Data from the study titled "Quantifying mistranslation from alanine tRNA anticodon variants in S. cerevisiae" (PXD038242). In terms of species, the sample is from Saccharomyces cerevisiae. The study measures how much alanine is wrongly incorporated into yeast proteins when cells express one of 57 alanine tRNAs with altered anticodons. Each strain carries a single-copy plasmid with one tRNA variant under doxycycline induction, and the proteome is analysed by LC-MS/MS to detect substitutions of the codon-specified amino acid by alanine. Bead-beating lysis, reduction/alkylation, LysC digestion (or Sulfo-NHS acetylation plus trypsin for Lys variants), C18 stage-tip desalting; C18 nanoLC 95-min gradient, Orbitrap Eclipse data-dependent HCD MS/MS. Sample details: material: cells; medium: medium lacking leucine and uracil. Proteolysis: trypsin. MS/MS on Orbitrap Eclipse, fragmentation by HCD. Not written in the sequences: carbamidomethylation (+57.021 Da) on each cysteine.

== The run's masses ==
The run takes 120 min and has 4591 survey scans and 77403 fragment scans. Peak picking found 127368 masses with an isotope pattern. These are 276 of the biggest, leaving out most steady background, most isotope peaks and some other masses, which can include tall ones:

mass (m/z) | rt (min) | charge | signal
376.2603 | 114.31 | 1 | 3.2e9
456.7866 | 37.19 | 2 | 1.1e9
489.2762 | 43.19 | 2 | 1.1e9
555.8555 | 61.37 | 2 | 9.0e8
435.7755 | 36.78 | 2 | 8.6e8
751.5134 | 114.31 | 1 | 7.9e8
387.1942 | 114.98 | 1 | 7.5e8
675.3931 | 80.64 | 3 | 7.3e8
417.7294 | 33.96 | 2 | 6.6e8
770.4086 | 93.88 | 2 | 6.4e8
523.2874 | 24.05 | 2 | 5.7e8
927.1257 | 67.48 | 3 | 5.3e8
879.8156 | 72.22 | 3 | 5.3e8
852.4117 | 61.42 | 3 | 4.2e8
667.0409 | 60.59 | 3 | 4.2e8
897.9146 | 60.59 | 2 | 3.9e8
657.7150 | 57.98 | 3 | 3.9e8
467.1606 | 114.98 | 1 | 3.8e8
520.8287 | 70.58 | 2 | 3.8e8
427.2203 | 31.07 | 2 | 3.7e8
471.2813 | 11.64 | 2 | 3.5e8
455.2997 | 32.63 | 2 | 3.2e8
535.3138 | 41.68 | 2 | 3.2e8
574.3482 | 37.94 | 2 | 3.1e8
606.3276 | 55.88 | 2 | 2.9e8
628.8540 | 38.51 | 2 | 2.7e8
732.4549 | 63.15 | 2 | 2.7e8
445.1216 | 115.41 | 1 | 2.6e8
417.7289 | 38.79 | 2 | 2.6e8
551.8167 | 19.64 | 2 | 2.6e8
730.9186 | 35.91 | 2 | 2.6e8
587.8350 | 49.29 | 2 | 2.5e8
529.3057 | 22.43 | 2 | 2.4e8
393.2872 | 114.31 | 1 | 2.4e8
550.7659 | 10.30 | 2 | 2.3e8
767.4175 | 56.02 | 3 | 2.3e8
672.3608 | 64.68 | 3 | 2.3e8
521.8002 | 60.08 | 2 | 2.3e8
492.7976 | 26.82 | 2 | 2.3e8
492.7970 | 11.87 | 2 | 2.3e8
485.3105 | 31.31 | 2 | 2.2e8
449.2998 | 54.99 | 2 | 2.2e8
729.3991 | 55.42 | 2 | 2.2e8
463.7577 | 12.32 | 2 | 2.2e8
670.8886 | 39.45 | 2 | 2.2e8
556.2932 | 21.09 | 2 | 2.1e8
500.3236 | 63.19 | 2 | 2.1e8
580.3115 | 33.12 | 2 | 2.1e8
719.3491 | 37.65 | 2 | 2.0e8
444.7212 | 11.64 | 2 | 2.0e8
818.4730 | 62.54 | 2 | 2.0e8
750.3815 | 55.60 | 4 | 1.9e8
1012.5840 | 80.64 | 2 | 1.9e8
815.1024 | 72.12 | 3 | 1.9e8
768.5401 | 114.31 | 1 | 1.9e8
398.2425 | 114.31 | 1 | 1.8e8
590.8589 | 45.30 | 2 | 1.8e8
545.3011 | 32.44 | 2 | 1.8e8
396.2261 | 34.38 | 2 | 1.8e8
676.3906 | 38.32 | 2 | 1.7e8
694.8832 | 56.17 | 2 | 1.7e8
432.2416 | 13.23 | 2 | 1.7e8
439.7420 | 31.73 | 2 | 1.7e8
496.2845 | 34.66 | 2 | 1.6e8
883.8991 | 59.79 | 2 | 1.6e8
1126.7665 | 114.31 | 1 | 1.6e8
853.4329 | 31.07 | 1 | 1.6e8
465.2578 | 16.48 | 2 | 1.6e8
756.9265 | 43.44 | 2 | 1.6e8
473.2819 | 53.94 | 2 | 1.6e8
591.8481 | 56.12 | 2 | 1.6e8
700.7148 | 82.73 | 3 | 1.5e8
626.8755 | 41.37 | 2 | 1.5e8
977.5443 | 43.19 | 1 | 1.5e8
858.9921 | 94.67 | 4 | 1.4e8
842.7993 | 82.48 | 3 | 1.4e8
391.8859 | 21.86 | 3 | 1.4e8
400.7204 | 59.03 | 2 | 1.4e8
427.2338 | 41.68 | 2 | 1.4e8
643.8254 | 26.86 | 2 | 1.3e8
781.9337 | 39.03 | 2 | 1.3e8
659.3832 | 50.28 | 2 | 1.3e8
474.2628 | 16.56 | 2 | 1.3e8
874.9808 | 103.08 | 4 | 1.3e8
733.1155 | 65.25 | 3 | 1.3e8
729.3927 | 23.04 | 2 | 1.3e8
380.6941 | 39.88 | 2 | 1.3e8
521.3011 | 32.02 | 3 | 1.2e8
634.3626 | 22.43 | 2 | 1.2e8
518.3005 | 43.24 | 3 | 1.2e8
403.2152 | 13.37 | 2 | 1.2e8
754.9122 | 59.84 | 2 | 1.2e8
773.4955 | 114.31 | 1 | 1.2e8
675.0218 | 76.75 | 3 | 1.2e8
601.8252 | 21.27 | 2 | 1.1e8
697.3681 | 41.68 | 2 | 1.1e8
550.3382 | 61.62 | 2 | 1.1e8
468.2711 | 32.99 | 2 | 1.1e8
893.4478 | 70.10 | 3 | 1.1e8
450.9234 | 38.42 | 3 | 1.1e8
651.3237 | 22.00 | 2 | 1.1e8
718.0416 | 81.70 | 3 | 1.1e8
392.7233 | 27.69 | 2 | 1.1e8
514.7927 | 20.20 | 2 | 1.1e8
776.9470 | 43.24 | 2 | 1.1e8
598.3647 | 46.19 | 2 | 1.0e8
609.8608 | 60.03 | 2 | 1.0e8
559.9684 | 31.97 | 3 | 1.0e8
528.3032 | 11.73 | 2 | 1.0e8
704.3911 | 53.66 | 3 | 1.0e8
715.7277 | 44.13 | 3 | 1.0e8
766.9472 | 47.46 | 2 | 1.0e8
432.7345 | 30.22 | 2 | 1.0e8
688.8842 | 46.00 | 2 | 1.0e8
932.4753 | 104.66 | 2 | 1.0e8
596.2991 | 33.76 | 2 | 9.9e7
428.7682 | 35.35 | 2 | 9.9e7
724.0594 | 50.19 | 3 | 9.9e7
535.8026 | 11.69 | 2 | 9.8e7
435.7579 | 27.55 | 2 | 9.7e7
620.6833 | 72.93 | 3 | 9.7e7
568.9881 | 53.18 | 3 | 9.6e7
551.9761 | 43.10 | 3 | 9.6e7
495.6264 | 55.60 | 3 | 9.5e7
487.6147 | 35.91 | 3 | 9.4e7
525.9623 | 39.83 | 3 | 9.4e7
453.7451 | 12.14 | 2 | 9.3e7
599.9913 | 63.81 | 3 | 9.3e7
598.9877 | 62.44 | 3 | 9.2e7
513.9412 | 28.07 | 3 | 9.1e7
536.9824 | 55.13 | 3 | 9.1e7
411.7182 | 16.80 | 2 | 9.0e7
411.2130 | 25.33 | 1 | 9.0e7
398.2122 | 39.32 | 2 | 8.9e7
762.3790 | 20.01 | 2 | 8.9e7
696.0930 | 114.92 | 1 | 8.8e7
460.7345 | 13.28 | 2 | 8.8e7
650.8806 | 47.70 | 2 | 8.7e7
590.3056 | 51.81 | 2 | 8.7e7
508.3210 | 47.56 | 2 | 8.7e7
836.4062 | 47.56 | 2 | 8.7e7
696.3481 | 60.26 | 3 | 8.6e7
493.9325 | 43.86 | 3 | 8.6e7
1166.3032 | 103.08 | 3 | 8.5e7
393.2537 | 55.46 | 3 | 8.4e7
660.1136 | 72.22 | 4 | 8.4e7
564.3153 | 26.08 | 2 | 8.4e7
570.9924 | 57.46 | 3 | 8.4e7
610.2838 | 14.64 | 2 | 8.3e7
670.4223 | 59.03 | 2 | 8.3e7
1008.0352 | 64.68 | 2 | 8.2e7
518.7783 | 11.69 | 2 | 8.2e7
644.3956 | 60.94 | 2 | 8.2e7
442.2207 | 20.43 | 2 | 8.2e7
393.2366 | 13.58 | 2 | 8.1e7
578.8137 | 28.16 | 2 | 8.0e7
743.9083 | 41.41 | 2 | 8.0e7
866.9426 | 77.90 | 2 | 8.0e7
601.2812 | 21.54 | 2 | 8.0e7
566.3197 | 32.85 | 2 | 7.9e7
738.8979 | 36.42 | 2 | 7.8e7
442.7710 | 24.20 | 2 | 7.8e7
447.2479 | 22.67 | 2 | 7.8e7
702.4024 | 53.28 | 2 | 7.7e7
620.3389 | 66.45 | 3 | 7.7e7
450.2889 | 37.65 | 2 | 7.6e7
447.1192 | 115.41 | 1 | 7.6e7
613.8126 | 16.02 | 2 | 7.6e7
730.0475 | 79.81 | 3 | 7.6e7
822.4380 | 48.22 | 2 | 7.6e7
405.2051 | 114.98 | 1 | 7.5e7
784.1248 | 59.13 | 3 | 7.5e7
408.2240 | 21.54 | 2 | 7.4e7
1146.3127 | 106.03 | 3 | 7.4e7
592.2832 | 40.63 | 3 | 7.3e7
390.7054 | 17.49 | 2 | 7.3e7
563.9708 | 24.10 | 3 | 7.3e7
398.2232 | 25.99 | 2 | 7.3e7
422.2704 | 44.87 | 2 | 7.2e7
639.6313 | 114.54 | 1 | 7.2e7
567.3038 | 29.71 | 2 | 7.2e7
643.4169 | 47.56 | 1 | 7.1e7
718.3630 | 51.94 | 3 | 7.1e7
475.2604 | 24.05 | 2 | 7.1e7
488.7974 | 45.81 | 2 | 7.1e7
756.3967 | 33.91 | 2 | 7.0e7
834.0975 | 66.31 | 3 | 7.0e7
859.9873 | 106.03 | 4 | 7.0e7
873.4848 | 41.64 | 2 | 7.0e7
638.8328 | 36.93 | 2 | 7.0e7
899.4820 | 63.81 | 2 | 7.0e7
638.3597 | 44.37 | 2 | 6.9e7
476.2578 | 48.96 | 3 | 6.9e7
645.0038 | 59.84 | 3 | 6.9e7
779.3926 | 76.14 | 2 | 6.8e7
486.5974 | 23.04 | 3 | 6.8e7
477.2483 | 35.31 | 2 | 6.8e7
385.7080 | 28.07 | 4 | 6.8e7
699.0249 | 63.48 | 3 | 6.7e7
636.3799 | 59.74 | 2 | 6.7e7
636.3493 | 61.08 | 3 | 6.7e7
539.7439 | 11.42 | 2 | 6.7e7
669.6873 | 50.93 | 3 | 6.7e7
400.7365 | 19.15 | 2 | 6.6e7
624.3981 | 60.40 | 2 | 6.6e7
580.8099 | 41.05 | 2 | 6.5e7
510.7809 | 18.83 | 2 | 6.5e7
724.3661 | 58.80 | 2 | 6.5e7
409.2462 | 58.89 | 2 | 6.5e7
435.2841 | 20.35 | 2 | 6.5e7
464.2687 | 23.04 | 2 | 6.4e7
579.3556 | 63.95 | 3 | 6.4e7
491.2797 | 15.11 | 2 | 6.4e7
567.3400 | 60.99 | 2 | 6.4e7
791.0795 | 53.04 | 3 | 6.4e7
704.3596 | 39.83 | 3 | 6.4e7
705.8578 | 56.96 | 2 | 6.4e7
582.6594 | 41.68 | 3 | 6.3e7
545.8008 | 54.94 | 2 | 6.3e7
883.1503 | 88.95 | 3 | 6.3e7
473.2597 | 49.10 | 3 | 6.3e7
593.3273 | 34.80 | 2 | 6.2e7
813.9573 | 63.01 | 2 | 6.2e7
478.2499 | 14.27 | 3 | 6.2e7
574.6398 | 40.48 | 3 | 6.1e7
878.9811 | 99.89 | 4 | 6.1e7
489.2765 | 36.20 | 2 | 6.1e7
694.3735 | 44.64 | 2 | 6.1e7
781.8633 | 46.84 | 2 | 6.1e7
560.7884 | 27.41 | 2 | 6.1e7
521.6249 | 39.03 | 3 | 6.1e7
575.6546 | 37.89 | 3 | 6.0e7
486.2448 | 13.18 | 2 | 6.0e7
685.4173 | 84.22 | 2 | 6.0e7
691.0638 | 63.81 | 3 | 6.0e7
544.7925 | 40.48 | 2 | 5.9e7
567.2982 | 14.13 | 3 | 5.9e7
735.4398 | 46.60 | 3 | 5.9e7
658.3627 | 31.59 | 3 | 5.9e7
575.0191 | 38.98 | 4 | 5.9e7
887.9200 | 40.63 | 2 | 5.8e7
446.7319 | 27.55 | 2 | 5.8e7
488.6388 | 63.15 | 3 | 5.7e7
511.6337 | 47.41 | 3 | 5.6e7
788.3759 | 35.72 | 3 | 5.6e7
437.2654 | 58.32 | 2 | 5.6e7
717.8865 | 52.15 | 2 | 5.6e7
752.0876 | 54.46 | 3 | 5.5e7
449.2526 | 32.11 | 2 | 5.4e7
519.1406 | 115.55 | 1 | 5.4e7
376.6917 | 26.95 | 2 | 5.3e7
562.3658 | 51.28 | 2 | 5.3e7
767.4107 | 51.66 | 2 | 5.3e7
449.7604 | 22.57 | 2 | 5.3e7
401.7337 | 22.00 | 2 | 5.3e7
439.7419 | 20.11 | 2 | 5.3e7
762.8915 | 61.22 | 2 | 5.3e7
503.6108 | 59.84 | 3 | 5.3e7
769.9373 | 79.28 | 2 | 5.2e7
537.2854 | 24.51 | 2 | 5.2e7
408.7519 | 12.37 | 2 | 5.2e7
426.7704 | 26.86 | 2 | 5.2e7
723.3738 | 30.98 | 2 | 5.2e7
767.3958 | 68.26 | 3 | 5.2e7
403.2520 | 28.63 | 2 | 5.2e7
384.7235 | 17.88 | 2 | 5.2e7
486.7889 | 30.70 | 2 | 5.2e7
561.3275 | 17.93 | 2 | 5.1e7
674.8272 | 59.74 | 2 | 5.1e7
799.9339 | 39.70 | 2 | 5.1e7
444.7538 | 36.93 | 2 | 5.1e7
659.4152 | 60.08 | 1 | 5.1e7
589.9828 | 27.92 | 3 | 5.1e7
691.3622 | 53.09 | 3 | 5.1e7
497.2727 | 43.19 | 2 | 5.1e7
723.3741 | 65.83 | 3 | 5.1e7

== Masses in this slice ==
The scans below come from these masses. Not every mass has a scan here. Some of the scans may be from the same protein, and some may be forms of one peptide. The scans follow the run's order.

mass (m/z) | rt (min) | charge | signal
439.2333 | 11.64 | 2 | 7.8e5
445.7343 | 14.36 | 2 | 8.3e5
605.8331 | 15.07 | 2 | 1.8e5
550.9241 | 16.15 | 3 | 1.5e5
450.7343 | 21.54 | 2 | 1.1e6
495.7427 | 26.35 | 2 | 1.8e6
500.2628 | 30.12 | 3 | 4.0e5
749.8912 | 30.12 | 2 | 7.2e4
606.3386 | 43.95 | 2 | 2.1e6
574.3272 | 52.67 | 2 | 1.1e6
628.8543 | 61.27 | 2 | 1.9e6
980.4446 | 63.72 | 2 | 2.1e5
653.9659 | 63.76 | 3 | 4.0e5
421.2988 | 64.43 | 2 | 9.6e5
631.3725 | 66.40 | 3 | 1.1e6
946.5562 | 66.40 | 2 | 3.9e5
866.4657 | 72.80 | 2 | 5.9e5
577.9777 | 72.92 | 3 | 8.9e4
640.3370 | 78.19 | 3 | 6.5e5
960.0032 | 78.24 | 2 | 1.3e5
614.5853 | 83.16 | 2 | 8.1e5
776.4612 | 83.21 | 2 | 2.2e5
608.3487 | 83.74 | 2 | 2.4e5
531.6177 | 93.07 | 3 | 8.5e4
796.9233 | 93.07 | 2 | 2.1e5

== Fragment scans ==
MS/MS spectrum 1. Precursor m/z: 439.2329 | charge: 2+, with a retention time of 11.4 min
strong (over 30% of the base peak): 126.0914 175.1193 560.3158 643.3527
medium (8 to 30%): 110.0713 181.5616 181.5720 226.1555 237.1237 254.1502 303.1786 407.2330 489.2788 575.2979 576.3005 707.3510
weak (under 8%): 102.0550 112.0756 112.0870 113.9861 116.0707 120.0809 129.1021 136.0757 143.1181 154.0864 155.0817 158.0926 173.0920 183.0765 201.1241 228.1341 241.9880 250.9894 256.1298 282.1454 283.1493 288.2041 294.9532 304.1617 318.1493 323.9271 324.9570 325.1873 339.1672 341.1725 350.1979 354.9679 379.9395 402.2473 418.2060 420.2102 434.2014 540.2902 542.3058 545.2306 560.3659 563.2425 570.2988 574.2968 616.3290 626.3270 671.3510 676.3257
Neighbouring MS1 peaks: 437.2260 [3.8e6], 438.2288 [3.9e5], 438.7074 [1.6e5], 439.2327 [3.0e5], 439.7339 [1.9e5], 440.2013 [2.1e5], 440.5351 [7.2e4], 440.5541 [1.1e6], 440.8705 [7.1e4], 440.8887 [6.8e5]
Sequences that fit:
1. K(ac)M(ox)ASNLR (0.99)
From: U3 small nucleolar RNA-associated protein 20 (UTP20, P35194)
Interpreted peaks:
* 175.1193 = y(1)+
* 288.2041 = y(2)+
* 402.2473 = y(3)+
* 489.2788 = y(4)+
* 560.3158 = y(5)+
* 707.3510 = y(6)+
* 318.1493 = b(2)+
* 158.0926 = y(1)-NH3+
* 542.3058 = y(5)-H2O+
* 643.3527 = y(6)-CH4SO+
* 254.1502 = b(2)-CH4SO+
* 325.1873 = b(3)-CH4SO+
* 143.1181 = a(1)+
* 407.2330 = precursor-CH4SO++
* 112.0870 = immonium R-NH3
* 126.0914 = immonium K(ac)-NH3

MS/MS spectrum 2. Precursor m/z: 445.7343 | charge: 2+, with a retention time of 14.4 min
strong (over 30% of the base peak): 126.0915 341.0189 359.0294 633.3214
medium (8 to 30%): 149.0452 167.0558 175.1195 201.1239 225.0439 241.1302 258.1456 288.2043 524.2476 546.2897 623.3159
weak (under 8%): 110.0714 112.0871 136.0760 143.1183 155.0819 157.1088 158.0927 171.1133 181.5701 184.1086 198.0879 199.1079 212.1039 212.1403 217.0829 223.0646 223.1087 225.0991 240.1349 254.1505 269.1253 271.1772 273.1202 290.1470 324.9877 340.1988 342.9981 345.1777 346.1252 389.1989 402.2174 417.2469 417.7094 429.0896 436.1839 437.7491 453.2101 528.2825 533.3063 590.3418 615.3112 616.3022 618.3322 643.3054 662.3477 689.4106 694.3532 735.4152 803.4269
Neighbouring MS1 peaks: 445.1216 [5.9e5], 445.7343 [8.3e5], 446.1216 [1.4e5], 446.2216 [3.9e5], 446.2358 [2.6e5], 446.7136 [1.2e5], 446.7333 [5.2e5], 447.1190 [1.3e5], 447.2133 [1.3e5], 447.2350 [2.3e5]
Sequences that fit:
1. SK(ac)SEELR (0.99)
From: U3 small nucleolar RNA-associated protein 20 (UTP20, P35194)
Interpreted peaks:
* 175.1195 = y(1)+
* 288.2043 = y(2)+
* 417.2469 = y(3)+
* 546.2897 = y(4)+
* 633.3214 = y(5)+
* 803.4269 = y(6)+
* 402.2174 = y(6)++
* 258.1456 = b(2)+
* 345.1777 = b(3)+
* 157.1088 = y(1)-H2O+
* 158.0927 = y(1)-NH3+
* 271.1772 = y(2)-NH3+
* 528.2825 = y(4)-H2O+
* 615.3112 = y(5)-H2O+
* 240.1349 = b(2)-H2O+
* 346.1252 = int(SEE)
* 112.0871 = immonium R-NH3
* 126.0915 = immonium K(ac)-NH3
* 143.1183 = immonium K(ac)

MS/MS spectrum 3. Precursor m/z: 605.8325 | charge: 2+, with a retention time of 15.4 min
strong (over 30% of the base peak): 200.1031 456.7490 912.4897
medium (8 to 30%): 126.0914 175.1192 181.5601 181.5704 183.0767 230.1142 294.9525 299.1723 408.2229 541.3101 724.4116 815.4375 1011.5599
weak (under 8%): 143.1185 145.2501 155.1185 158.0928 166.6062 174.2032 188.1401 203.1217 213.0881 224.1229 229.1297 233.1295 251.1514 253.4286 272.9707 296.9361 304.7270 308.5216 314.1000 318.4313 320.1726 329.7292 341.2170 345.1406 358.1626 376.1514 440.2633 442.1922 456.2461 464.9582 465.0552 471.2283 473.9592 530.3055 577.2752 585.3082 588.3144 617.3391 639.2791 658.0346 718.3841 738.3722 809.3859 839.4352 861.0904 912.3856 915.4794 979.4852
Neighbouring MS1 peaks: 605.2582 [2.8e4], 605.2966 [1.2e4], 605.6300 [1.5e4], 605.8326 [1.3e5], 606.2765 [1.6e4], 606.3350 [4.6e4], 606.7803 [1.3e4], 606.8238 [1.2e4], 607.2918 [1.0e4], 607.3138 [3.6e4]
Sequences that fit:
1. AQVPPTSGQK(ac)R (0.99)
From: U3 small nucleolar RNA-associated protein 20 (UTP20, P35194)
Interpreted peaks:
* 175.1192 = y(1)+
* 530.3055 = y(4)+
* 617.3391 = y(5)+
* 718.3841 = y(6)+
* 815.4375 = y(7)+
* 408.2229 = y(7)++
* 912.4897 = y(8)+
* 456.7490 = y(8)++
* 1011.5599 = y(9)+
* 200.1031 = b(2)+
* 299.1723 = b(3)+
* 738.3722 = b(8)+
* 158.0928 = y(1)-NH3+
* 183.0767 = b(2)-NH3+
* 126.0914 = immonium K(ac)-NH3
* 143.1185 = immonium K(ac)

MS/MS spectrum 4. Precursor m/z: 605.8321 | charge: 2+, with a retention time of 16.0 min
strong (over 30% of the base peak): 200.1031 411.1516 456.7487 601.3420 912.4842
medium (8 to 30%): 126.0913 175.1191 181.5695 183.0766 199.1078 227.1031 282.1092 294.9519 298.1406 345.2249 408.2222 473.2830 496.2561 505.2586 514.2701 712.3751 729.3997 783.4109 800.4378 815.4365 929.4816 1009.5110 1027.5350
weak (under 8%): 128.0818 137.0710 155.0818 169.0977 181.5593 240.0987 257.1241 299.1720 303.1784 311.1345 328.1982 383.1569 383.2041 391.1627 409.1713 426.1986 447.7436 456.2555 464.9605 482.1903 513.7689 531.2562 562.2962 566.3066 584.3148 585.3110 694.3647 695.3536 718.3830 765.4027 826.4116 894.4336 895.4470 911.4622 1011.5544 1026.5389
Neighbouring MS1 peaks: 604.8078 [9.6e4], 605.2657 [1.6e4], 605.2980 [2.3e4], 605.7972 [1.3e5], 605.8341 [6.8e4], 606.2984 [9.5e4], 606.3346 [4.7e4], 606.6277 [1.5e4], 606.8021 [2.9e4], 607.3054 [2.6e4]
The same precursor as scan 3. Recurring here: scan 3's b(3)+, y(1)+, y(6)+, y(7)+, y(7)++, y(8)+, y(8)++ and y(9)+.
Sequences that fit:
1. AQVPPTSGQK(ac)R (0.99)
From: U3 small nucleolar RNA-associated protein 20 (UTP20, P35194)
Interpreted peaks:
* 175.1191 = y(1)+
* 345.2249 = y(2)+
* 473.2830 = y(3)+
* 718.3830 = y(6)+
* 815.4365 = y(7)+
* 408.2222 = y(7)++
* 912.4842 = y(8)+
* 456.7487 = y(8)++
* 1011.5544 = y(9)+
* 200.1031 = b(2)+
* 299.1720 = b(3)+
* 328.1982 = y(2)-NH3+
* 456.2555 = y(3)-NH3+
* 447.7436 = y(8)-H2O++
* 183.0766 = b(2)-NH3+
* 199.1078 = int(PT)
* 126.0913 = immonium K(ac)-NH3

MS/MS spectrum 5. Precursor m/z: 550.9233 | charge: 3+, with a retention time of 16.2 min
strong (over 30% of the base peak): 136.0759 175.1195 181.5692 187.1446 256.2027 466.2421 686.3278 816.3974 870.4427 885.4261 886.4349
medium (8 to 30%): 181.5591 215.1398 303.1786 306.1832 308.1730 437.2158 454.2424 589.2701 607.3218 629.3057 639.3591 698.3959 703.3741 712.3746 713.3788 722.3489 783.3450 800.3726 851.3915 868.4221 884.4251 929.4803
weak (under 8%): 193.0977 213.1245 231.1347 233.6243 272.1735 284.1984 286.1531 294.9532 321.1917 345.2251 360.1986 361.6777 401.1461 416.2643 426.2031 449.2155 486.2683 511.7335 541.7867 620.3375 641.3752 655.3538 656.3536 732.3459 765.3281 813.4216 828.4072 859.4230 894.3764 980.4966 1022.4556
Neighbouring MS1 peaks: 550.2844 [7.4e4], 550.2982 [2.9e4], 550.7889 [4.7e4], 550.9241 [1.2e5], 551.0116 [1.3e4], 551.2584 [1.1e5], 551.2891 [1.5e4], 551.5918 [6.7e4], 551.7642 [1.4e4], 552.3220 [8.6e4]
Sequences that fit:
1. K(ac)HEK(ac)DENGYYQR (0.90)
From: U3 small nucleolar RNA-associated protein 20 (UTP20, P35194)
Interpreted peaks:
* 175.1195 = y(1)+
* 303.1786 = y(2)+
* 466.2421 = y(3)+
* 233.6243 = y(3)++
* 629.3057 = y(4)+
* 686.3278 = y(5)+
* 800.3726 = y(6)+
* 308.1730 = b(2)+
* 437.2158 = b(3)+
* 607.3218 = b(4)+
* 722.3489 = b(5)+
* 361.6777 = b(5)++
* 851.3915 = b(6)+
* 426.2031 = b(6)++
* 1022.4556 = b(8)+
* 511.7335 = b(8)++
* 286.1531 = y(2)-NH3+
* 449.2155 = y(3)-NH3+
* 783.3450 = y(6)-NH3+
* 136.0759 = immonium Y

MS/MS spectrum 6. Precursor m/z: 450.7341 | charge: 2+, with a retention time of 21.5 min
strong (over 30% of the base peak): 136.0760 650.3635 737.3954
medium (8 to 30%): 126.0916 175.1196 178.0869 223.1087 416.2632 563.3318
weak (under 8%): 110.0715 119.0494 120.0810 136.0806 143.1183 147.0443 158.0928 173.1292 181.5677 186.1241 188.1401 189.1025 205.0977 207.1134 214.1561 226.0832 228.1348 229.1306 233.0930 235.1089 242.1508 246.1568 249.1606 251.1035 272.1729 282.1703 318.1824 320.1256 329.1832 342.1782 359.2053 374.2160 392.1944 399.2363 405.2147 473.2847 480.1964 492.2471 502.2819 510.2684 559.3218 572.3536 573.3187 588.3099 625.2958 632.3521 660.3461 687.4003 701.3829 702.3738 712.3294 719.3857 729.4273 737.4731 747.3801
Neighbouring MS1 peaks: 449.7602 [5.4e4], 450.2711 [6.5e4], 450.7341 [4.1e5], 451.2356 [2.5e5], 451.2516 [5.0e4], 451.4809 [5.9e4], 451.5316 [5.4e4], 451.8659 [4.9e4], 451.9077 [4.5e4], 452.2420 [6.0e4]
Sequences that fit:
1. YSSFK(ac)AR (0.99)
From: U3 small nucleolar RNA-associated protein 20 (UTP20, P35194)
Interpreted peaks:
* 175.1196 = y(1)+
* 246.1568 = y(2)+
* 416.2632 = y(3)+
* 563.3318 = y(4)+
* 282.1703 = y(4)++
* 650.3635 = y(5)+
* 737.3954 = y(6)+
* 251.1035 = b(2)+
* 158.0928 = y(1)-NH3+
* 229.1306 = y(2)-NH3+
* 399.2363 = y(3)-NH3+
* 632.3521 = y(5)-H2O+
* 719.3857 = y(6)-H2O+
* 233.0930 = b(2)-H2O+
* 320.1256 = b(3)-H2O+
* 223.1087 = a(2)+
* 207.1134 = int(SF-CO)
* 214.1561 = int(K(ac)A-CO)
* 235.1089 = int(SF)
* 242.1508 = int(K(ac)A)
* 318.1824 = int(FK(ac))
* 405.2147 = int(SFK(ac))
* 492.2471 = int(SSFK(ac))
* 120.0810 = immonium F
* 126.0916 = immonium K(ac)-NH3
* 136.0760 = immonium Y
* 143.1183 = immonium K(ac)

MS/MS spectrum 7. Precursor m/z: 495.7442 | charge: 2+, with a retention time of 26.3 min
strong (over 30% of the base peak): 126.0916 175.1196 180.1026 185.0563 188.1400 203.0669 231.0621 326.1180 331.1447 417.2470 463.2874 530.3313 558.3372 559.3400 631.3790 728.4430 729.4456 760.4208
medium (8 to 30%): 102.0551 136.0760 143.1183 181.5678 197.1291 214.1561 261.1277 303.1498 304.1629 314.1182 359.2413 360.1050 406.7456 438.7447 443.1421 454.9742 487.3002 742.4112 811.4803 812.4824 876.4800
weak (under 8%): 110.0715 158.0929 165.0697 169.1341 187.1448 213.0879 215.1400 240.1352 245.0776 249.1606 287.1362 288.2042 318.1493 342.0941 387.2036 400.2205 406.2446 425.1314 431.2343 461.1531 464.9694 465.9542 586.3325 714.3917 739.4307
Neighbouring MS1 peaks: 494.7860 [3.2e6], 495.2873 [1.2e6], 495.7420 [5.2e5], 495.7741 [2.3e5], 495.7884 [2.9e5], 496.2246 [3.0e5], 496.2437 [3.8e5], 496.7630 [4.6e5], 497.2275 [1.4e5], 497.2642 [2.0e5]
Sequences that fit:
1. DDETIIER (0.99)
From: U3 small nucleolar RNA-associated protein 20 (UTP20, P35194)
Interpreted peaks:
* 175.1196 = y(1)+
* 304.1629 = y(2)+
* 417.2470 = y(3)+
* 530.3313 = y(4)+
* 631.3790 = y(5)+
* 760.4208 = y(6)+
* 231.0621 = b(2)+
* 360.1050 = b(3)+
* 461.1531 = b(4)+
* 158.0929 = y(1)-NH3+
* 287.1362 = y(2)-NH3+
* 400.2205 = y(3)-NH3+
* 742.4112 = y(6)-H2O+
* 342.0941 = b(3)-H2O+
* 443.1421 = b(4)-H2O+
* 203.0669 = a(2)+
* 102.0551 = immonium E

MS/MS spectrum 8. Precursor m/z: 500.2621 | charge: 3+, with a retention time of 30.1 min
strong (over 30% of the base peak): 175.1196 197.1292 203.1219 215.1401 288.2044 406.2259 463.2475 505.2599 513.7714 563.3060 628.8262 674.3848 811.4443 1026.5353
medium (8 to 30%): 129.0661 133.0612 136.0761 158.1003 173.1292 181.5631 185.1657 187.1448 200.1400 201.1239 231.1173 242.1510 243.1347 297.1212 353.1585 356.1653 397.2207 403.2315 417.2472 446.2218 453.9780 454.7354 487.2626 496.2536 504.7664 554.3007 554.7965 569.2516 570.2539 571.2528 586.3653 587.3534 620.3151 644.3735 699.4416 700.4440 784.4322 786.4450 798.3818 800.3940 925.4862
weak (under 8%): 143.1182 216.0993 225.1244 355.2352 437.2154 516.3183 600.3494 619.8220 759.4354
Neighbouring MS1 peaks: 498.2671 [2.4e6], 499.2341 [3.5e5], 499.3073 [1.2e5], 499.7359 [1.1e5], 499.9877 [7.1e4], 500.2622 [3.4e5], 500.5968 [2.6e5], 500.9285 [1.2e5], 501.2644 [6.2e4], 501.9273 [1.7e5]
Sequences that fit:
1. EIMVTNHSK(ac)EIR (0.99)
From: U3 small nucleolar RNA-associated protein 20 (UTP20, P35194)
Interpreted peaks:
* 175.1196 = y(1)+
* 288.2044 = y(2)+
* 417.2472 = y(3)+
* 587.3534 = y(4)+
* 674.3848 = y(5)+
* 811.4443 = y(6)+
* 406.2259 = y(6)++
* 925.4862 = y(7)+
* 463.2475 = y(7)++
* 1026.5353 = y(8)+
* 513.7714 = y(8)++
* 563.3060 = y(9)++
* 628.8262 = y(10)++
* 243.1347 = b(2)+
* 397.2207 = y(6)-H2O++
* 454.7354 = y(7)-NH3++
* 504.7664 = y(8)-H2O++
* 505.2599 = y(8)-NH3++
* 554.3007 = y(9)-H2O++
* 554.7965 = y(9)-NH3++
* 619.8220 = y(10)-H2O++
* 620.3151 = y(10)-NH3++
* 225.1244 = b(2)-H2O+
* 356.1653 = b(3)-H2O+
* 215.1401 = a(2)+
* 173.1292 = int(VT-CO)
* 201.1239 = int(VT)
* 203.1219 = int(MV-CO)
* 216.0993 = int(TN)
* 231.1173 = int(MV)
* 353.1585 = int(TNH)
* 143.1182 = immonium K(ac)

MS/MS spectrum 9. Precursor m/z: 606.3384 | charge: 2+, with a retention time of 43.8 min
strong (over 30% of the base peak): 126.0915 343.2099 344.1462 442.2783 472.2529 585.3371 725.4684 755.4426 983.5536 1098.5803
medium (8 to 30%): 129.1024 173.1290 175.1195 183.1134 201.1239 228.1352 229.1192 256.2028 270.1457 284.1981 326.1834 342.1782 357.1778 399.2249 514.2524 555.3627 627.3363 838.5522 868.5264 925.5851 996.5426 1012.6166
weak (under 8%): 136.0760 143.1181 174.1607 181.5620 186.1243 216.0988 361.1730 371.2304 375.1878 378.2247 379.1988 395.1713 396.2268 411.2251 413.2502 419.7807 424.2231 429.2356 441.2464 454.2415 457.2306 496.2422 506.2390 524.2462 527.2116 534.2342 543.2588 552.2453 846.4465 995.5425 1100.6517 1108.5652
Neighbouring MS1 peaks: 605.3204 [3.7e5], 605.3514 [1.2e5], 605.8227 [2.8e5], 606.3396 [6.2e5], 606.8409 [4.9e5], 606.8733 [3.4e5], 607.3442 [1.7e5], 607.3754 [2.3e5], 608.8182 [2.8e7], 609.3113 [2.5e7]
Sequences that fit:
1. IDDLK(ac)IEPAR (0.99)
From: U3 small nucleolar RNA-associated protein 20 (UTP20, P35194)
Interpreted peaks:
* 175.1195 = y(1)+
* 343.2099 = y(3)+
* 472.2529 = y(4)+
* 585.3371 = y(5)+
* 755.4426 = y(6)+
* 378.2247 = y(6)++
* 868.5264 = y(7)+
* 983.5536 = y(8)+
* 1098.5803 = y(9)+
* 229.1192 = b(2)+
* 344.1462 = b(3)+
* 457.2306 = b(4)+
* 627.3363 = b(5)+
* 326.1834 = y(3)-NH3+
* 454.2415 = y(4)-H2O+
* 201.1239 = a(2)+
* 429.2356 = a(4)+
* 256.2028 = int(LK(ac)-CO)
* 284.1981 = int(LK(ac))
* 399.2249 = int(DLK(ac))
* 411.2251 = int(IEPA)
* 514.2524 = int(DDLK(ac))
* 126.0915 = immonium K(ac)-NH3
* 143.1181 = immonium K(ac)

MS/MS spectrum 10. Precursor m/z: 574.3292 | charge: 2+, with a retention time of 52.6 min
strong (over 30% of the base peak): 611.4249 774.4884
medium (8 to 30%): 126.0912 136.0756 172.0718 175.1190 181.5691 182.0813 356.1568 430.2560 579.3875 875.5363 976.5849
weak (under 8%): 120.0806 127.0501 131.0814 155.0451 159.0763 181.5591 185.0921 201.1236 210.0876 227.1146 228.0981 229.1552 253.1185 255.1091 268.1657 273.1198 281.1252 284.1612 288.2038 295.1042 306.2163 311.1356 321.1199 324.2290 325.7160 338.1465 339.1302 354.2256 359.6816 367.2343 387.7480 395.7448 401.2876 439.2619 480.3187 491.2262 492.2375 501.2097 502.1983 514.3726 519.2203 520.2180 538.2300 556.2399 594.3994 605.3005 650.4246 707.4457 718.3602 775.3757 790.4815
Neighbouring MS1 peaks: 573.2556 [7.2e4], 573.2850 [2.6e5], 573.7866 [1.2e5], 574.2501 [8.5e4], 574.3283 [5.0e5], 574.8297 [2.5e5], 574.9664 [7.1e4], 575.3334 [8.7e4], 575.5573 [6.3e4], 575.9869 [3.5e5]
Sequences that fit:
1. GNTTYPILIR (0.99)
From: U3 small nucleolar RNA-associated protein 20 (UTP20, P35194)
Interpreted peaks:
* 175.1190 = y(1)+
* 288.2038 = y(2)+
* 401.2876 = y(3)+
* 514.3726 = y(4)+
* 611.4249 = y(5)+
* 306.2163 = y(5)++
* 774.4884 = y(6)+
* 387.7480 = y(6)++
* 875.5363 = y(7)+
* 976.5849 = y(8)+
* 172.0718 = b(2)+
* 273.1198 = b(3)+
* 594.3994 = y(5)-NH3+
* 155.0451 = b(2)-NH3+
* 255.1091 = b(3)-H2O+
* 356.1568 = b(4)-H2O+
* 519.2203 = b(5)-H2O+
* 324.2290 = int(PIL)
* 136.0756 = immonium Y

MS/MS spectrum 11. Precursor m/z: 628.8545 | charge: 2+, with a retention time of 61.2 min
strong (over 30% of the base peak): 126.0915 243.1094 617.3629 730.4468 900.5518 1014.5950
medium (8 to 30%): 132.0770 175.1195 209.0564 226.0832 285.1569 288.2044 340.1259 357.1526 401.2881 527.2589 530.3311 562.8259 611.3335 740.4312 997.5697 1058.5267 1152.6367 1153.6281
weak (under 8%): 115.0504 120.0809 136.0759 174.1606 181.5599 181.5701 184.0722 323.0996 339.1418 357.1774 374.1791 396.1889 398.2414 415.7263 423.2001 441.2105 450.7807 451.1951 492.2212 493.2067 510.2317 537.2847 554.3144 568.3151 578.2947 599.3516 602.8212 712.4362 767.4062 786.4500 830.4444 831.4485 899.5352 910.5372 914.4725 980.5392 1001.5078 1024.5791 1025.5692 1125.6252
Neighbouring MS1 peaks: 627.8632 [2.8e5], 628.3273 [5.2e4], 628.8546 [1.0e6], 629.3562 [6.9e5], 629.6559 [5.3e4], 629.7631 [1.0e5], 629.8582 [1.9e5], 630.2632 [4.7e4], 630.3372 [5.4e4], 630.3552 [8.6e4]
Sequences that fit:
1. NQNK(ac)LSELLR (0.99)
From: U3 small nucleolar RNA-associated protein 20 (UTP20, P35194)
Interpreted peaks:
* 175.1195 = y(1)+
* 288.2044 = y(2)+
* 401.2881 = y(3)+
* 530.3311 = y(4)+
* 617.3629 = y(5)+
* 730.4468 = y(6)+
* 900.5518 = y(7)+
* 450.7807 = y(7)++
* 1014.5950 = y(8)+
* 243.1094 = b(2)+
* 357.1526 = b(3)+
* 527.2589 = b(4)+
* 599.3516 = y(5)-H2O+
* 712.4362 = y(6)-H2O+
* 997.5697 = y(8)-NH3+
* 1125.6252 = y(9)-NH3+
* 562.8259 = y(9)-H2O++
* 226.0832 = b(2)-NH3+
* 339.1418 = b(3)-H2O+
* 340.1259 = b(3)-NH3+
* 510.2317 = b(4)-NH3+
* 285.1569 = int(NK(ac))
* 398.2414 = int(NK(ac)L)
* 126.0915 = immonium K(ac)-NH3

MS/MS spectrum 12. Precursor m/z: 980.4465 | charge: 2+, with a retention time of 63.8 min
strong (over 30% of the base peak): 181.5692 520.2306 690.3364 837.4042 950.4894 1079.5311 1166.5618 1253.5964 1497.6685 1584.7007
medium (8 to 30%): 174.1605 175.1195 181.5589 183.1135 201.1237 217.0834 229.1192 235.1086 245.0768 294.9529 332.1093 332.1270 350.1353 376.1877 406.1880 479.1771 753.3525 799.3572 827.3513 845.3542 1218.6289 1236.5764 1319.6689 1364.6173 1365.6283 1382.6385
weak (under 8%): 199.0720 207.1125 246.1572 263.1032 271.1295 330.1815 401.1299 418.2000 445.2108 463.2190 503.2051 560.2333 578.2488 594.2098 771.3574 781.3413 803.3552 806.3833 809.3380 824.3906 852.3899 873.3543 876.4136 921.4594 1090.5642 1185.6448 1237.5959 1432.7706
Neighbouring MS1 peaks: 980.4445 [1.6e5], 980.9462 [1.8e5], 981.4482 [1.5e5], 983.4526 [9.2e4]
Sequences that fit:
1. LDFSDESSEIFK(ac)NCAR (0.99)
From: U3 small nucleolar RNA-associated protein 20 (UTP20, P35194)
Interpreted peaks:
* 175.1195 = y(1)+
* 246.1572 = y(2)+
* 406.1880 = y(3)+
* 520.2306 = y(4)+
* 690.3364 = y(5)+
* 837.4042 = y(6)+
* 950.4894 = y(7)+
* 1079.5311 = y(8)+
* 1166.5618 = y(9)+
* 1253.5964 = y(10)+
* 1382.6385 = y(11)+
* 1497.6685 = y(12)+
* 1584.7007 = y(13)+
* 229.1192 = b(2)+
* 376.1877 = b(3)+
* 463.2190 = b(4)+
* 578.2488 = b(5)+
* 503.2051 = y(4)-NH3+
* 1236.5764 = y(10)-NH3+
* 1364.6173 = y(11)-H2O+
* 445.2108 = b(4)-H2O+
* 560.2333 = b(5)-H2O+
* 201.1237 = a(2)+
* 199.0720 = int(ES-H2O)
* 207.1125 = int(FS-CO)
* 217.0834 = int(ES)
* 235.1086 = int(FS)
* 245.0768 = int(DE)
* 263.1032 = int(DF)
* 332.1093 = int(SDE)
* 332.1270 = int(DFS-H2O)
* 350.1353 = int(DFS)
* 479.1771 = int(FSDE)
* 1365.6283 = y(11)-H2O+ isotope

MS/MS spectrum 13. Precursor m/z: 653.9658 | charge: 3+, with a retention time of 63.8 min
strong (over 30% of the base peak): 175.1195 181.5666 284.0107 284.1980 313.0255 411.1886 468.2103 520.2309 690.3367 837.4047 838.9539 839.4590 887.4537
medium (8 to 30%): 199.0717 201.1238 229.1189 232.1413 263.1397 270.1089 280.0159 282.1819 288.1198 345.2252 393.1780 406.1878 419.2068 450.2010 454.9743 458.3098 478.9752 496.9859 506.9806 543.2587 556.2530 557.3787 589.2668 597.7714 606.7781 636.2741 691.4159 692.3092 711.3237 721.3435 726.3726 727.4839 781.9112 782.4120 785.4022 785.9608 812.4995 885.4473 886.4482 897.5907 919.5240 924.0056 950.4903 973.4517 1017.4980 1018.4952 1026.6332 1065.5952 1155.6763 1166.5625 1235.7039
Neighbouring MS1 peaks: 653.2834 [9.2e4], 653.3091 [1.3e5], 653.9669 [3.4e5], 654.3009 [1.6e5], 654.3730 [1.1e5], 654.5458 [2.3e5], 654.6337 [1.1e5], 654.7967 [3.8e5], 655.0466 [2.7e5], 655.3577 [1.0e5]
The same neutral mass as scan 12, at another charge and at about the same time. Recurring here: scan 12's b(2)+, y(1)+, y(3)+, y(4)+, y(5)+, y(6)+, y(7)+ and y(9)+.
Sequences that fit:
1. LDFSDESSEIFK(ac)NCAR (0.99)
From: U3 small nucleolar RNA-associated protein 20 (UTP20, P35194)
Interpreted peaks:
* 175.1195 = y(1)+
* 406.1878 = y(3)+
* 520.2309 = y(4)+
* 690.3367 = y(5)+
* 837.4047 = y(6)+
* 419.2068 = y(6)++
* 950.4903 = y(7)+
* 1166.5625 = y(9)+
* 229.1189 = b(2)+
* 201.1238 = a(2)+

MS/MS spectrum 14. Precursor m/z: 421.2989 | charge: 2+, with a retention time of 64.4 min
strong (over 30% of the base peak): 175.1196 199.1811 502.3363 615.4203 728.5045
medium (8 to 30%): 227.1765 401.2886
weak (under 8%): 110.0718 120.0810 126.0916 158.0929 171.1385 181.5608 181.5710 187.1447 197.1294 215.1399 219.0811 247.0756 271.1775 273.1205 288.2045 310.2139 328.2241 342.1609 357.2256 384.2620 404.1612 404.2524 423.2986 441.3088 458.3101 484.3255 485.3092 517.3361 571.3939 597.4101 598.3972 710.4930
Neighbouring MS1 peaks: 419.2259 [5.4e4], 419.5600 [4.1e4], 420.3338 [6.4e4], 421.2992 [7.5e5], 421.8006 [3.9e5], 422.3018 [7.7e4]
Sequences that fit:
1. ILITLIR (0.95)
From: U3 small nucleolar RNA-associated protein 20 (UTP20, P35194)
Interpreted peaks:
* 175.1196 = y(1)+
* 288.2045 = y(2)+
* 401.2886 = y(3)+
* 502.3363 = y(4)+
* 615.4203 = y(5)+
* 728.5045 = y(6)+
* 227.1765 = b(2)+
* 441.3088 = b(4)+
* 158.0929 = y(1)-NH3+
* 271.1775 = y(2)-NH3+
* 384.2620 = y(3)-NH3+
* 484.3255 = y(4)-H2O+
* 485.3092 = y(4)-NH3+
* 597.4101 = y(5)-H2O+
* 598.3972 = y(5)-NH3+
* 710.4930 = y(6)-H2O+
* 423.2986 = b(4)-H2O+
* 199.1811 = a(2)+
* 187.1447 = int(IT-CO)
* 197.1294 = int(IT-H2O)
* 215.1399 = int(IT)
* 310.2139 = int(LIT-H2O)
* 328.2241 = int(LIT)

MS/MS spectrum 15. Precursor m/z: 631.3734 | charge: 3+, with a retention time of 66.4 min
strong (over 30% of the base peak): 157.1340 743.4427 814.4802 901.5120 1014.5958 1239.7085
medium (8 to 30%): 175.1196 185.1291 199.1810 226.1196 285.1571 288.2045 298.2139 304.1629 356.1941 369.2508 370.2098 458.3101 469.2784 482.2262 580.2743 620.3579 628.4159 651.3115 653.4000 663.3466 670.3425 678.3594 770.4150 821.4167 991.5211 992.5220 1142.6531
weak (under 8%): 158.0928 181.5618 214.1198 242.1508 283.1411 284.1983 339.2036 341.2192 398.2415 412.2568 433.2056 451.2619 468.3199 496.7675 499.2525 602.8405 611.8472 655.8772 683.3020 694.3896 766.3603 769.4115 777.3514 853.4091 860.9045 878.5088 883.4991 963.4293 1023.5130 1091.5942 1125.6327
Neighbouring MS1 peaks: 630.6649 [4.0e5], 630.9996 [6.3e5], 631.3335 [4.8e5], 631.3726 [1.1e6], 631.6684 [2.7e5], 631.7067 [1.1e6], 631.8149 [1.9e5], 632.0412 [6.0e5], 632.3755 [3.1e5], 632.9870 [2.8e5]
Sequences that fit:
1. AILAVNAPQISADK(ac)K(ac)LR (0.90)
From: U3 small nucleolar RNA-associated protein 20 (UTP20, P35194)
Interpreted peaks:
* 175.1196 = y(1)+
* 288.2045 = y(2)+
* 458.3101 = y(3)+
* 628.4159 = y(4)+
* 743.4427 = y(5)+
* 814.4802 = y(6)+
* 901.5120 = y(7)+
* 451.2619 = y(7)++
* 1014.5958 = y(8)+
* 1142.6531 = y(9)+
* 1239.7085 = y(10)+
* 620.3579 = y(10)++
* 655.8772 = y(11)++
* 185.1291 = b(2)+
* 298.2139 = b(3)+
* 369.2508 = b(4)+
* 468.3199 = b(5)+
* 653.4000 = b(7)+
* 878.5088 = b(9)+
* 158.0928 = y(1)-NH3+
* 883.4991 = y(7)-H2O+
* 1125.6327 = y(9)-NH3+
* 611.8472 = y(10)-NH3++
* 157.1340 = a(2)+
* 214.1198 = int(VN)
* 226.1196 = int(PQ)
* 242.1508 = int(QI)
* 283.1411 = int(NAP)
* 284.1983 = int(K(ac)L)
* 285.1571 = int(AVN)
* 339.2036 = int(PQI)
* 341.2192 = int(K(ac)K(ac))
* 356.1941 = int(AVNA)
* 398.2415 = int(LAVN)

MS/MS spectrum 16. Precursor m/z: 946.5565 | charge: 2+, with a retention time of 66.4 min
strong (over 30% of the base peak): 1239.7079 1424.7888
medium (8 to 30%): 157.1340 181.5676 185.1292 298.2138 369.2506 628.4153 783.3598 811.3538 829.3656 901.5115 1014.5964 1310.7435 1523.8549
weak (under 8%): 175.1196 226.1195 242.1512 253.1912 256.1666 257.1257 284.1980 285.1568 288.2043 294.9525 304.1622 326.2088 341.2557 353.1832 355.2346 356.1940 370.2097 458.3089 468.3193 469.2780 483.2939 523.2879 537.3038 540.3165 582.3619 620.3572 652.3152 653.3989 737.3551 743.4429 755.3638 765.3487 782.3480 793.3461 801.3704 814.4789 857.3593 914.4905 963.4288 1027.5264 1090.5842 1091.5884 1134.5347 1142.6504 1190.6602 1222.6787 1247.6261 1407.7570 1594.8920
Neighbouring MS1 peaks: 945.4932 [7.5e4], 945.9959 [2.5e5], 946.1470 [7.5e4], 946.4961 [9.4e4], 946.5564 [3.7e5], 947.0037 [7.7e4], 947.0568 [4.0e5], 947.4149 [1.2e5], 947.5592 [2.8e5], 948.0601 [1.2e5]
Same neutral mass as scan 15, in a different charge state and at about the same time. The peaks in common include that scan's y(4)+, y(5)+, y(6)+, y(7)+, y(8)+, y(9)+, y(10)+ and y(10)++.
Sequences that fit:
1. AILAVNAPQISADK(ac)K(ac)LR (0.90)
From: U3 small nucleolar RNA-associated protein 20 (UTP20, P35194)
Interpreted peaks:
* 175.1196 = y(1)+
* 288.2043 = y(2)+
* 458.3089 = y(3)+
* 628.4153 = y(4)+
* 743.4429 = y(5)+
* 814.4789 = y(6)+
* 901.5115 = y(7)+
* 1014.5964 = y(8)+
* 1142.6504 = y(9)+
* 1239.7079 = y(10)+
* 620.3572 = y(10)++
* 1310.7435 = y(11)+
* 1424.7888 = y(12)+
* 1523.8549 = y(13)+
* 1594.8920 = y(14)+
* 185.1292 = b(2)+
* 298.2138 = b(3)+
* 369.2506 = b(4)+
* 468.3193 = b(5)+
* 582.3619 = b(6)+
* 653.3989 = b(7)+
* 1222.6787 = y(10)-NH3+
* 1407.7570 = y(12)-NH3+
* 157.1340 = a(2)+
* 341.2557 = a(4)+
* 226.1195 = int(PQ)
* 242.1512 = int(QI)
* 284.1980 = int(K(ac)L)
* 285.1568 = int(AVN)
* 356.1940 = int(AVNA)

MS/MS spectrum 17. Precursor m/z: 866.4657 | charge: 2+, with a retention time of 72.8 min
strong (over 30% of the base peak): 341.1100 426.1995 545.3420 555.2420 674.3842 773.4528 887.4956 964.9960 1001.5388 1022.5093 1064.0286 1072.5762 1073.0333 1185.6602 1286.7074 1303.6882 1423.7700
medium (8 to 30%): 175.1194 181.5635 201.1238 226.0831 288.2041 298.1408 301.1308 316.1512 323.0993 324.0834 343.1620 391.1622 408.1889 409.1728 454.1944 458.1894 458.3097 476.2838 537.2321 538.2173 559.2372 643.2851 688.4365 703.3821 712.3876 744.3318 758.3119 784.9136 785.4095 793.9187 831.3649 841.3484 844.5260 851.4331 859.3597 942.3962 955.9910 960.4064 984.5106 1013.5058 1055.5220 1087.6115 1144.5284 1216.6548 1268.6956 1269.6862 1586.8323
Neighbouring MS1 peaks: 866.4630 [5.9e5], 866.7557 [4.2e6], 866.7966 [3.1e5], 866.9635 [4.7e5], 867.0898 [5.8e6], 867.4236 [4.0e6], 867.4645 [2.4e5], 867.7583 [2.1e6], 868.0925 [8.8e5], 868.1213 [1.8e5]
Sequences that fit:
1. DSLLSENEGVVISTLR (0.90)
From: U3 small nucleolar RNA-associated protein 20 (UTP20, P35194)
Interpreted peaks:
* 175.1194 = y(1)+
* 288.2041 = y(2)+
* 476.2838 = y(4)+
* 688.4365 = y(6)+
* 844.5260 = y(8)+
* 1087.6115 = y(10)+
* 1216.6548 = y(11)+
* 1303.6882 = y(12)+
* 316.1512 = b(3)+
* 298.1408 = b(3)-H2O+

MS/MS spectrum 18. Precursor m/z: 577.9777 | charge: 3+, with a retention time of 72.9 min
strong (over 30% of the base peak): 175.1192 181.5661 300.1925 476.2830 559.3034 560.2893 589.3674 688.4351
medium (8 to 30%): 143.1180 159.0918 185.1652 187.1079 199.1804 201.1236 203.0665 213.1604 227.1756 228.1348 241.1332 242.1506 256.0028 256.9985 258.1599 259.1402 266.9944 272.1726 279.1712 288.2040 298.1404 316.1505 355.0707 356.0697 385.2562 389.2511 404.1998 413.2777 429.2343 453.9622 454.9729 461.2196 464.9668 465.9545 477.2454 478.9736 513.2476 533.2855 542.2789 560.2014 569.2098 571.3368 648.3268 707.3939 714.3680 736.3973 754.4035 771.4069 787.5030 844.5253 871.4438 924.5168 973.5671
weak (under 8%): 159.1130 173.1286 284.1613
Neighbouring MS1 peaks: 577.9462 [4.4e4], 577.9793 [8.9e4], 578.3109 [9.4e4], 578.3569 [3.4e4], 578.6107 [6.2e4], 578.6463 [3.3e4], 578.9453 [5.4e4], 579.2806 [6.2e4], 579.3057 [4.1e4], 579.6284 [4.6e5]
Same neutral mass as scan 17, in a different charge state and at about the same time. The peaks in common include that scan's b(3)+, y(1)+, y(2)+, y(4)+, y(6)+ and y(8)+.
Sequences that fit:
1. DSLLSENEGVVISTLR (0.99)
From: U3 small nucleolar RNA-associated protein 20 (UTP20, P35194)
Interpreted peaks:
* 175.1192 = y(1)+
* 288.2040 = y(2)+
* 389.2511 = y(3)+
* 476.2830 = y(4)+
* 589.3674 = y(5)+
* 688.4351 = y(6)+
* 787.5030 = y(7)+
* 844.5253 = y(8)+
* 973.5671 = y(9)+
* 203.0665 = b(2)+
* 316.1505 = b(3)+
* 429.2343 = b(4)+
* 298.1404 = b(3)-H2O+
* 300.1925 = int(VIS)

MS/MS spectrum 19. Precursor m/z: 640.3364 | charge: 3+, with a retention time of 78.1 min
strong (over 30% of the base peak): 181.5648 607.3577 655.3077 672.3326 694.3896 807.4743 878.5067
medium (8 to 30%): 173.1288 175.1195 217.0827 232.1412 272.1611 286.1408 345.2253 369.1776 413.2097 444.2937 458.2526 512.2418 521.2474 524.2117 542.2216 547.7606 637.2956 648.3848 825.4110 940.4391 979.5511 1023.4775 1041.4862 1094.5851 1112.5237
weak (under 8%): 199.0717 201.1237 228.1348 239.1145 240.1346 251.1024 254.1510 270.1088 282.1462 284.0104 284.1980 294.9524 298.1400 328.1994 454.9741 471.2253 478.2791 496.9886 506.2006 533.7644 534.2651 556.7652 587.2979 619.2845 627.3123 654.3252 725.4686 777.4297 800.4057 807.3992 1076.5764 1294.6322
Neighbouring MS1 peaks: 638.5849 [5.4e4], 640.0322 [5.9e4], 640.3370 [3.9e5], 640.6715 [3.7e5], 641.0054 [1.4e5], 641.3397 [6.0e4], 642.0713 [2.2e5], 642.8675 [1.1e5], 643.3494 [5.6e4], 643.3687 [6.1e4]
Sequences that fit:
1. HTDSTLK(ac)DTALSYVLGR (0.99)
From: U3 small nucleolar RNA-associated protein 20 (UTP20, P35194)
Interpreted peaks:
* 175.1195 = y(1)+
* 232.1412 = y(2)+
* 345.2253 = y(3)+
* 444.2937 = y(4)+
* 607.3577 = y(5)+
* 694.3896 = y(6)+
* 807.4743 = y(7)+
* 878.5067 = y(8)+
* 979.5511 = y(9)+
* 1094.5851 = y(10)+
* 239.1145 = b(2)+
* 542.2216 = b(5)+
* 655.3077 = b(6)+
* 825.4110 = b(7)+
* 413.2097 = b(7)++
* 940.4391 = b(8)+
* 1041.4862 = b(9)+
* 521.2474 = b(9)++
* 1112.5237 = b(10)+
* 556.7652 = b(10)++
* 328.1994 = y(3)-NH3+
* 1076.5764 = y(10)-H2O+
* 524.2117 = b(5)-H2O+
* 637.2956 = b(6)-H2O+
* 807.3992 = b(7)-H2O+
* 1023.4775 = b(9)-H2O+
* 512.2418 = b(9)-H2O++
* 547.7606 = b(10)-H2O++
* 1294.6322 = b(12)-H2O+
* 627.3123 = a(6)+
* 173.1288 = int(LS-CO)
* 199.0717 = int(TD-H2O)
* 201.1237 = int(LS)
* 217.0827 = int(TD)
* 251.1024 = int(SY)
* 254.1510 = int(ALS-H2O)
* 272.1611 = int(ALS)
* 284.1980 = int(LK(ac))
* 286.1408 = int(K(ac)D)

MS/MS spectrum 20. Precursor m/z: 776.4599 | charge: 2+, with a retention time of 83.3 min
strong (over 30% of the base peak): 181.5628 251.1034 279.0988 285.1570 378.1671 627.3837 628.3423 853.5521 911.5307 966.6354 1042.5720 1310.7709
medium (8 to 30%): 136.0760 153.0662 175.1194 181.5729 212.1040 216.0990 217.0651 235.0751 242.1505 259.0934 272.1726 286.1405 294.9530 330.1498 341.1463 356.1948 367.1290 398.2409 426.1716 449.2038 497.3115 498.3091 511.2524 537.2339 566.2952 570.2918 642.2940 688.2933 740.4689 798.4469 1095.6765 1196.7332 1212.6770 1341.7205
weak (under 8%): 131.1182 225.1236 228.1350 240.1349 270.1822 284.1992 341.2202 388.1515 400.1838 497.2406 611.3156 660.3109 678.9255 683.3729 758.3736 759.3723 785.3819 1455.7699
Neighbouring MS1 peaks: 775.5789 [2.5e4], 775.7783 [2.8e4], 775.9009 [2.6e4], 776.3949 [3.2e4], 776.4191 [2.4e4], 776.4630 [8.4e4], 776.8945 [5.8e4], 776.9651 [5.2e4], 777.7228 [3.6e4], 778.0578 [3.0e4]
Sequences that fit:
1. LQNTEIIIPLLER (0.99)
From: U3 small nucleolar RNA-associated protein 20 (UTP20, P35194)
Interpreted peaks:
* 175.1194 = y(1)+
* 627.3837 = y(5)+
* 740.4689 = y(6)+
* 853.5521 = y(7)+
* 966.6354 = y(8)+
* 1095.6765 = y(9)+
* 1196.7332 = y(10)+
* 1310.7709 = y(11)+
* 242.1505 = b(2)+
* 356.1948 = b(3)+
* 225.1236 = b(2)-NH3+

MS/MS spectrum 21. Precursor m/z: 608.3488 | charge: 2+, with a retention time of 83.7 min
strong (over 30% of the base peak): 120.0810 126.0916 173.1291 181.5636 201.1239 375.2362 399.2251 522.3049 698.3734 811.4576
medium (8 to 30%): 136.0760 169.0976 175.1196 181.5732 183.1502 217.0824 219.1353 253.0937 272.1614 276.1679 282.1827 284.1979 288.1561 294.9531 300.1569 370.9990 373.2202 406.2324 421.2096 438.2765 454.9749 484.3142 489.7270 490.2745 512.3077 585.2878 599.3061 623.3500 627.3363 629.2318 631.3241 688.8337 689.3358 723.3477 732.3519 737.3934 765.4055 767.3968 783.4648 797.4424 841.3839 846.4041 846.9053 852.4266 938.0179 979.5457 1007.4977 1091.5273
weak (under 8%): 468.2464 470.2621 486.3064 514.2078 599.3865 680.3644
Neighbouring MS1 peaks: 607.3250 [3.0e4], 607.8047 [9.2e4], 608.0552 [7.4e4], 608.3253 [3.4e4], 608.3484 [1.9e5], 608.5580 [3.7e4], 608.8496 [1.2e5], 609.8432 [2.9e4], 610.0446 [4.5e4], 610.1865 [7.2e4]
Sequences that fit:
1. K(ac)EVIDALVSLS (0.90)
From: Altered inheritance of mitochondria protein 46, mitochondrial (AIM46, P38885)
Interpreted peaks:
* 219.1353 = y(2)+
* 300.1569 = b(2)+
* 399.2251 = b(3)+
* 512.3077 = b(4)+
* 627.3363 = b(5)+
* 698.3734 = b(6)+
* 811.4576 = b(7)+
* 406.2324 = b(7)++
* 201.1239 = y(2)-H2O+
* 288.1561 = y(3)-H2O+
* 680.3644 = b(6)-H2O+
* 979.5457 = b(9)-H2O+
* 490.2745 = b(9)-H2O++
* 272.1614 = a(2)+
* 484.3142 = a(4)+
* 783.4648 = a(7)+
* 284.1979 = int(ALV)
* 126.0916 = immonium K(ac)-NH3

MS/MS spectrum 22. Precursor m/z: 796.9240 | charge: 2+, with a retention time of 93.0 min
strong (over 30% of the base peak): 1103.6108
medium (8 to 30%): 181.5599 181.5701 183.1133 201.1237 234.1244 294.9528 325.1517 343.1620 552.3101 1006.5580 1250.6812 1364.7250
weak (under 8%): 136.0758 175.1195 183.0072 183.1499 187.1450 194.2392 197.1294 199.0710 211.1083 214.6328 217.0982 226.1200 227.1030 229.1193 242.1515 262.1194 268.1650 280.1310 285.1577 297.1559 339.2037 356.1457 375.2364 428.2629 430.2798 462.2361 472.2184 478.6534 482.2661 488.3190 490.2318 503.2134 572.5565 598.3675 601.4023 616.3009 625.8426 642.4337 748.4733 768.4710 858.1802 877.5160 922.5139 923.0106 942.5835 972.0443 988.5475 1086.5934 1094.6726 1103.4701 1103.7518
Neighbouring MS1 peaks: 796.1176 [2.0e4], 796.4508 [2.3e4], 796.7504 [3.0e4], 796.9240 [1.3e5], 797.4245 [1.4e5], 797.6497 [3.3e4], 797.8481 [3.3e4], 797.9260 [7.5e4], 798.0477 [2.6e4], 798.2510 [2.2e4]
Sequences that fit:
1. EVNFPEEFILSIR (0.99)
From: U3 small nucleolar RNA-associated protein 20 (UTP20, P35194)
Interpreted peaks:
* 175.1195 = y(1)+
* 375.2364 = y(3)+
* 488.3190 = y(4)+
* 601.4023 = y(5)+
* 748.4733 = y(6)+
* 877.5160 = y(7)+
* 1006.5580 = y(8)+
* 1103.6108 = y(9)+
* 552.3101 = y(9)++
* 1250.6812 = y(10)+
* 625.8426 = y(10)++
* 1364.7250 = y(11)+
* 229.1193 = b(2)+
* 343.1620 = b(3)+
* 490.2318 = b(4)+
* 988.5475 = y(8)-H2O+
* 1086.5934 = y(9)-NH3+
* 211.1083 = b(2)-H2O+
* 325.1517 = b(3)-H2O+
* 472.2184 = b(4)-H2O+
* 201.1237 = a(2)+
* 462.2361 = a(4)+
* 227.1030 = int(PE)
* 234.1244 = int(NF-CO)
* 262.1194 = int(NF)
* 356.1457 = int(PEE)
* 503.2134 = int(FPEE)
* 616.3009 = int(PEEFI)

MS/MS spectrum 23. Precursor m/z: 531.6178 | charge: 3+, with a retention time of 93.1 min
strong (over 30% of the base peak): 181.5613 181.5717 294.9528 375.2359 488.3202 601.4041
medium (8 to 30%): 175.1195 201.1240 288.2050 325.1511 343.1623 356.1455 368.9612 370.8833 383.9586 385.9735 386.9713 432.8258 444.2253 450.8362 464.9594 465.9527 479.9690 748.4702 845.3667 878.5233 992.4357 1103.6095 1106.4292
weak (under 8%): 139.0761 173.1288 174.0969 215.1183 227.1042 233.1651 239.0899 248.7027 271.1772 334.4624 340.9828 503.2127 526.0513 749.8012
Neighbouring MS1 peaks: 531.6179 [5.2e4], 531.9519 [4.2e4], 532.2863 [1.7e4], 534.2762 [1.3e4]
Same neutral mass as scan 22, in a different charge state and at about the same time. Recurring here: that scan's b(3)+, y(1)+, y(3)+, y(4)+, y(5)+, y(6)+ and y(9)+.
Sequences that fit:
1. EVNFPEEFILSIR (0.99)
From: U3 small nucleolar RNA-associated protein 20 (UTP20, P35194)
Interpreted peaks:
* 175.1195 = y(1)+
* 288.2050 = y(2)+
* 375.2359 = y(3)+
* 488.3202 = y(4)+
* 601.4041 = y(5)+
* 748.4702 = y(6)+
* 1103.6095 = y(9)+
* 343.1623 = b(3)+
* 845.3667 = b(7)+
* 992.4357 = b(8)+
* 271.1772 = y(2)-NH3+
* 325.1511 = b(3)-H2O+
* 201.1240 = a(2)+
* 227.1042 = int(PE)
* 356.1455 = int(PEE)
* 503.2127 = int(FPEE)

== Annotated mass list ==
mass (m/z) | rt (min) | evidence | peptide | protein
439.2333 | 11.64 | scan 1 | K(ac)M(ox)ASNLR | UTP20
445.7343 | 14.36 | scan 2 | SK(ac)SEELR | UTP20
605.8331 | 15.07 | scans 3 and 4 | AQVPPTSGQK(ac)R | UTP20
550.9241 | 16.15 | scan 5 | K(ac)HEK(ac)DENGYYQR | UTP20
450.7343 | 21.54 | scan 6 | YSSFK(ac)AR | UTP20
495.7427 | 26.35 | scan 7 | DDETIIER | UTP20
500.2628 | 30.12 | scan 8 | EIMVTNHSK(ac)EIR | UTP20
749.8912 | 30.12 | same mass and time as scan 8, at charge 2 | EIMVTNHSK(ac)EIR | UTP20
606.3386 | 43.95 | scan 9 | IDDLK(ac)IEPAR | UTP20
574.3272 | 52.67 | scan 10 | GNTTYPILIR | UTP20
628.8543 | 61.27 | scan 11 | NQNK(ac)LSELLR | UTP20
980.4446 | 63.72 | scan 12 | LDFSDESSEIFK(ac)NCAR | UTP20
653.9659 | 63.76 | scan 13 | LDFSDESSEIFK(ac)NCAR | UTP20
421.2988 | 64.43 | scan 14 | ILITLIR | UTP20
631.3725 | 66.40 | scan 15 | AILAVNAPQISADK(ac)K(ac)LR | UTP20
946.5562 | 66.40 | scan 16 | AILAVNAPQISADK(ac)K(ac)LR | UTP20
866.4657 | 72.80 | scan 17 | DSLLSENEGVVISTLR | UTP20
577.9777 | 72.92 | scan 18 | DSLLSENEGVVISTLR | UTP20
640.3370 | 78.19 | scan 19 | HTDSTLK(ac)DTALSYVLGR | UTP20
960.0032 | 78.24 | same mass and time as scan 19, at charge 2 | HTDSTLK(ac)DTALSYVLGR | UTP20
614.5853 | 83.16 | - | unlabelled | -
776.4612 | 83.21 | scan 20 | LQNTEIIIPLLER | UTP20
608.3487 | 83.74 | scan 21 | K(ac)EVIDALVSLS | AIM46
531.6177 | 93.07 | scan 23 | EVNFPEEFILSIR | UTP20
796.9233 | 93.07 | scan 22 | EVNFPEEFILSIR | UTP20

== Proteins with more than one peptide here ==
- Scans 1, 2, 3, 4, 5, 6, 7, 8, 9, 10, 11, 12, 13, 14, 15, 16, 17, 18, 19, 20, 22 and 23: 17 peptides of U3 small nucleolar RNA-associated protein 20 (UTP20, P35194). These scans cover residues 16-32, 450-462, 491-503, 766-775, 933-943, 1049-1055, 1602-1609, 1645-1651, 1785-1794, 1901-1939, 1969-1985, 2025-2036, 2449-2465 and 2475-2486 of its 2493 residues.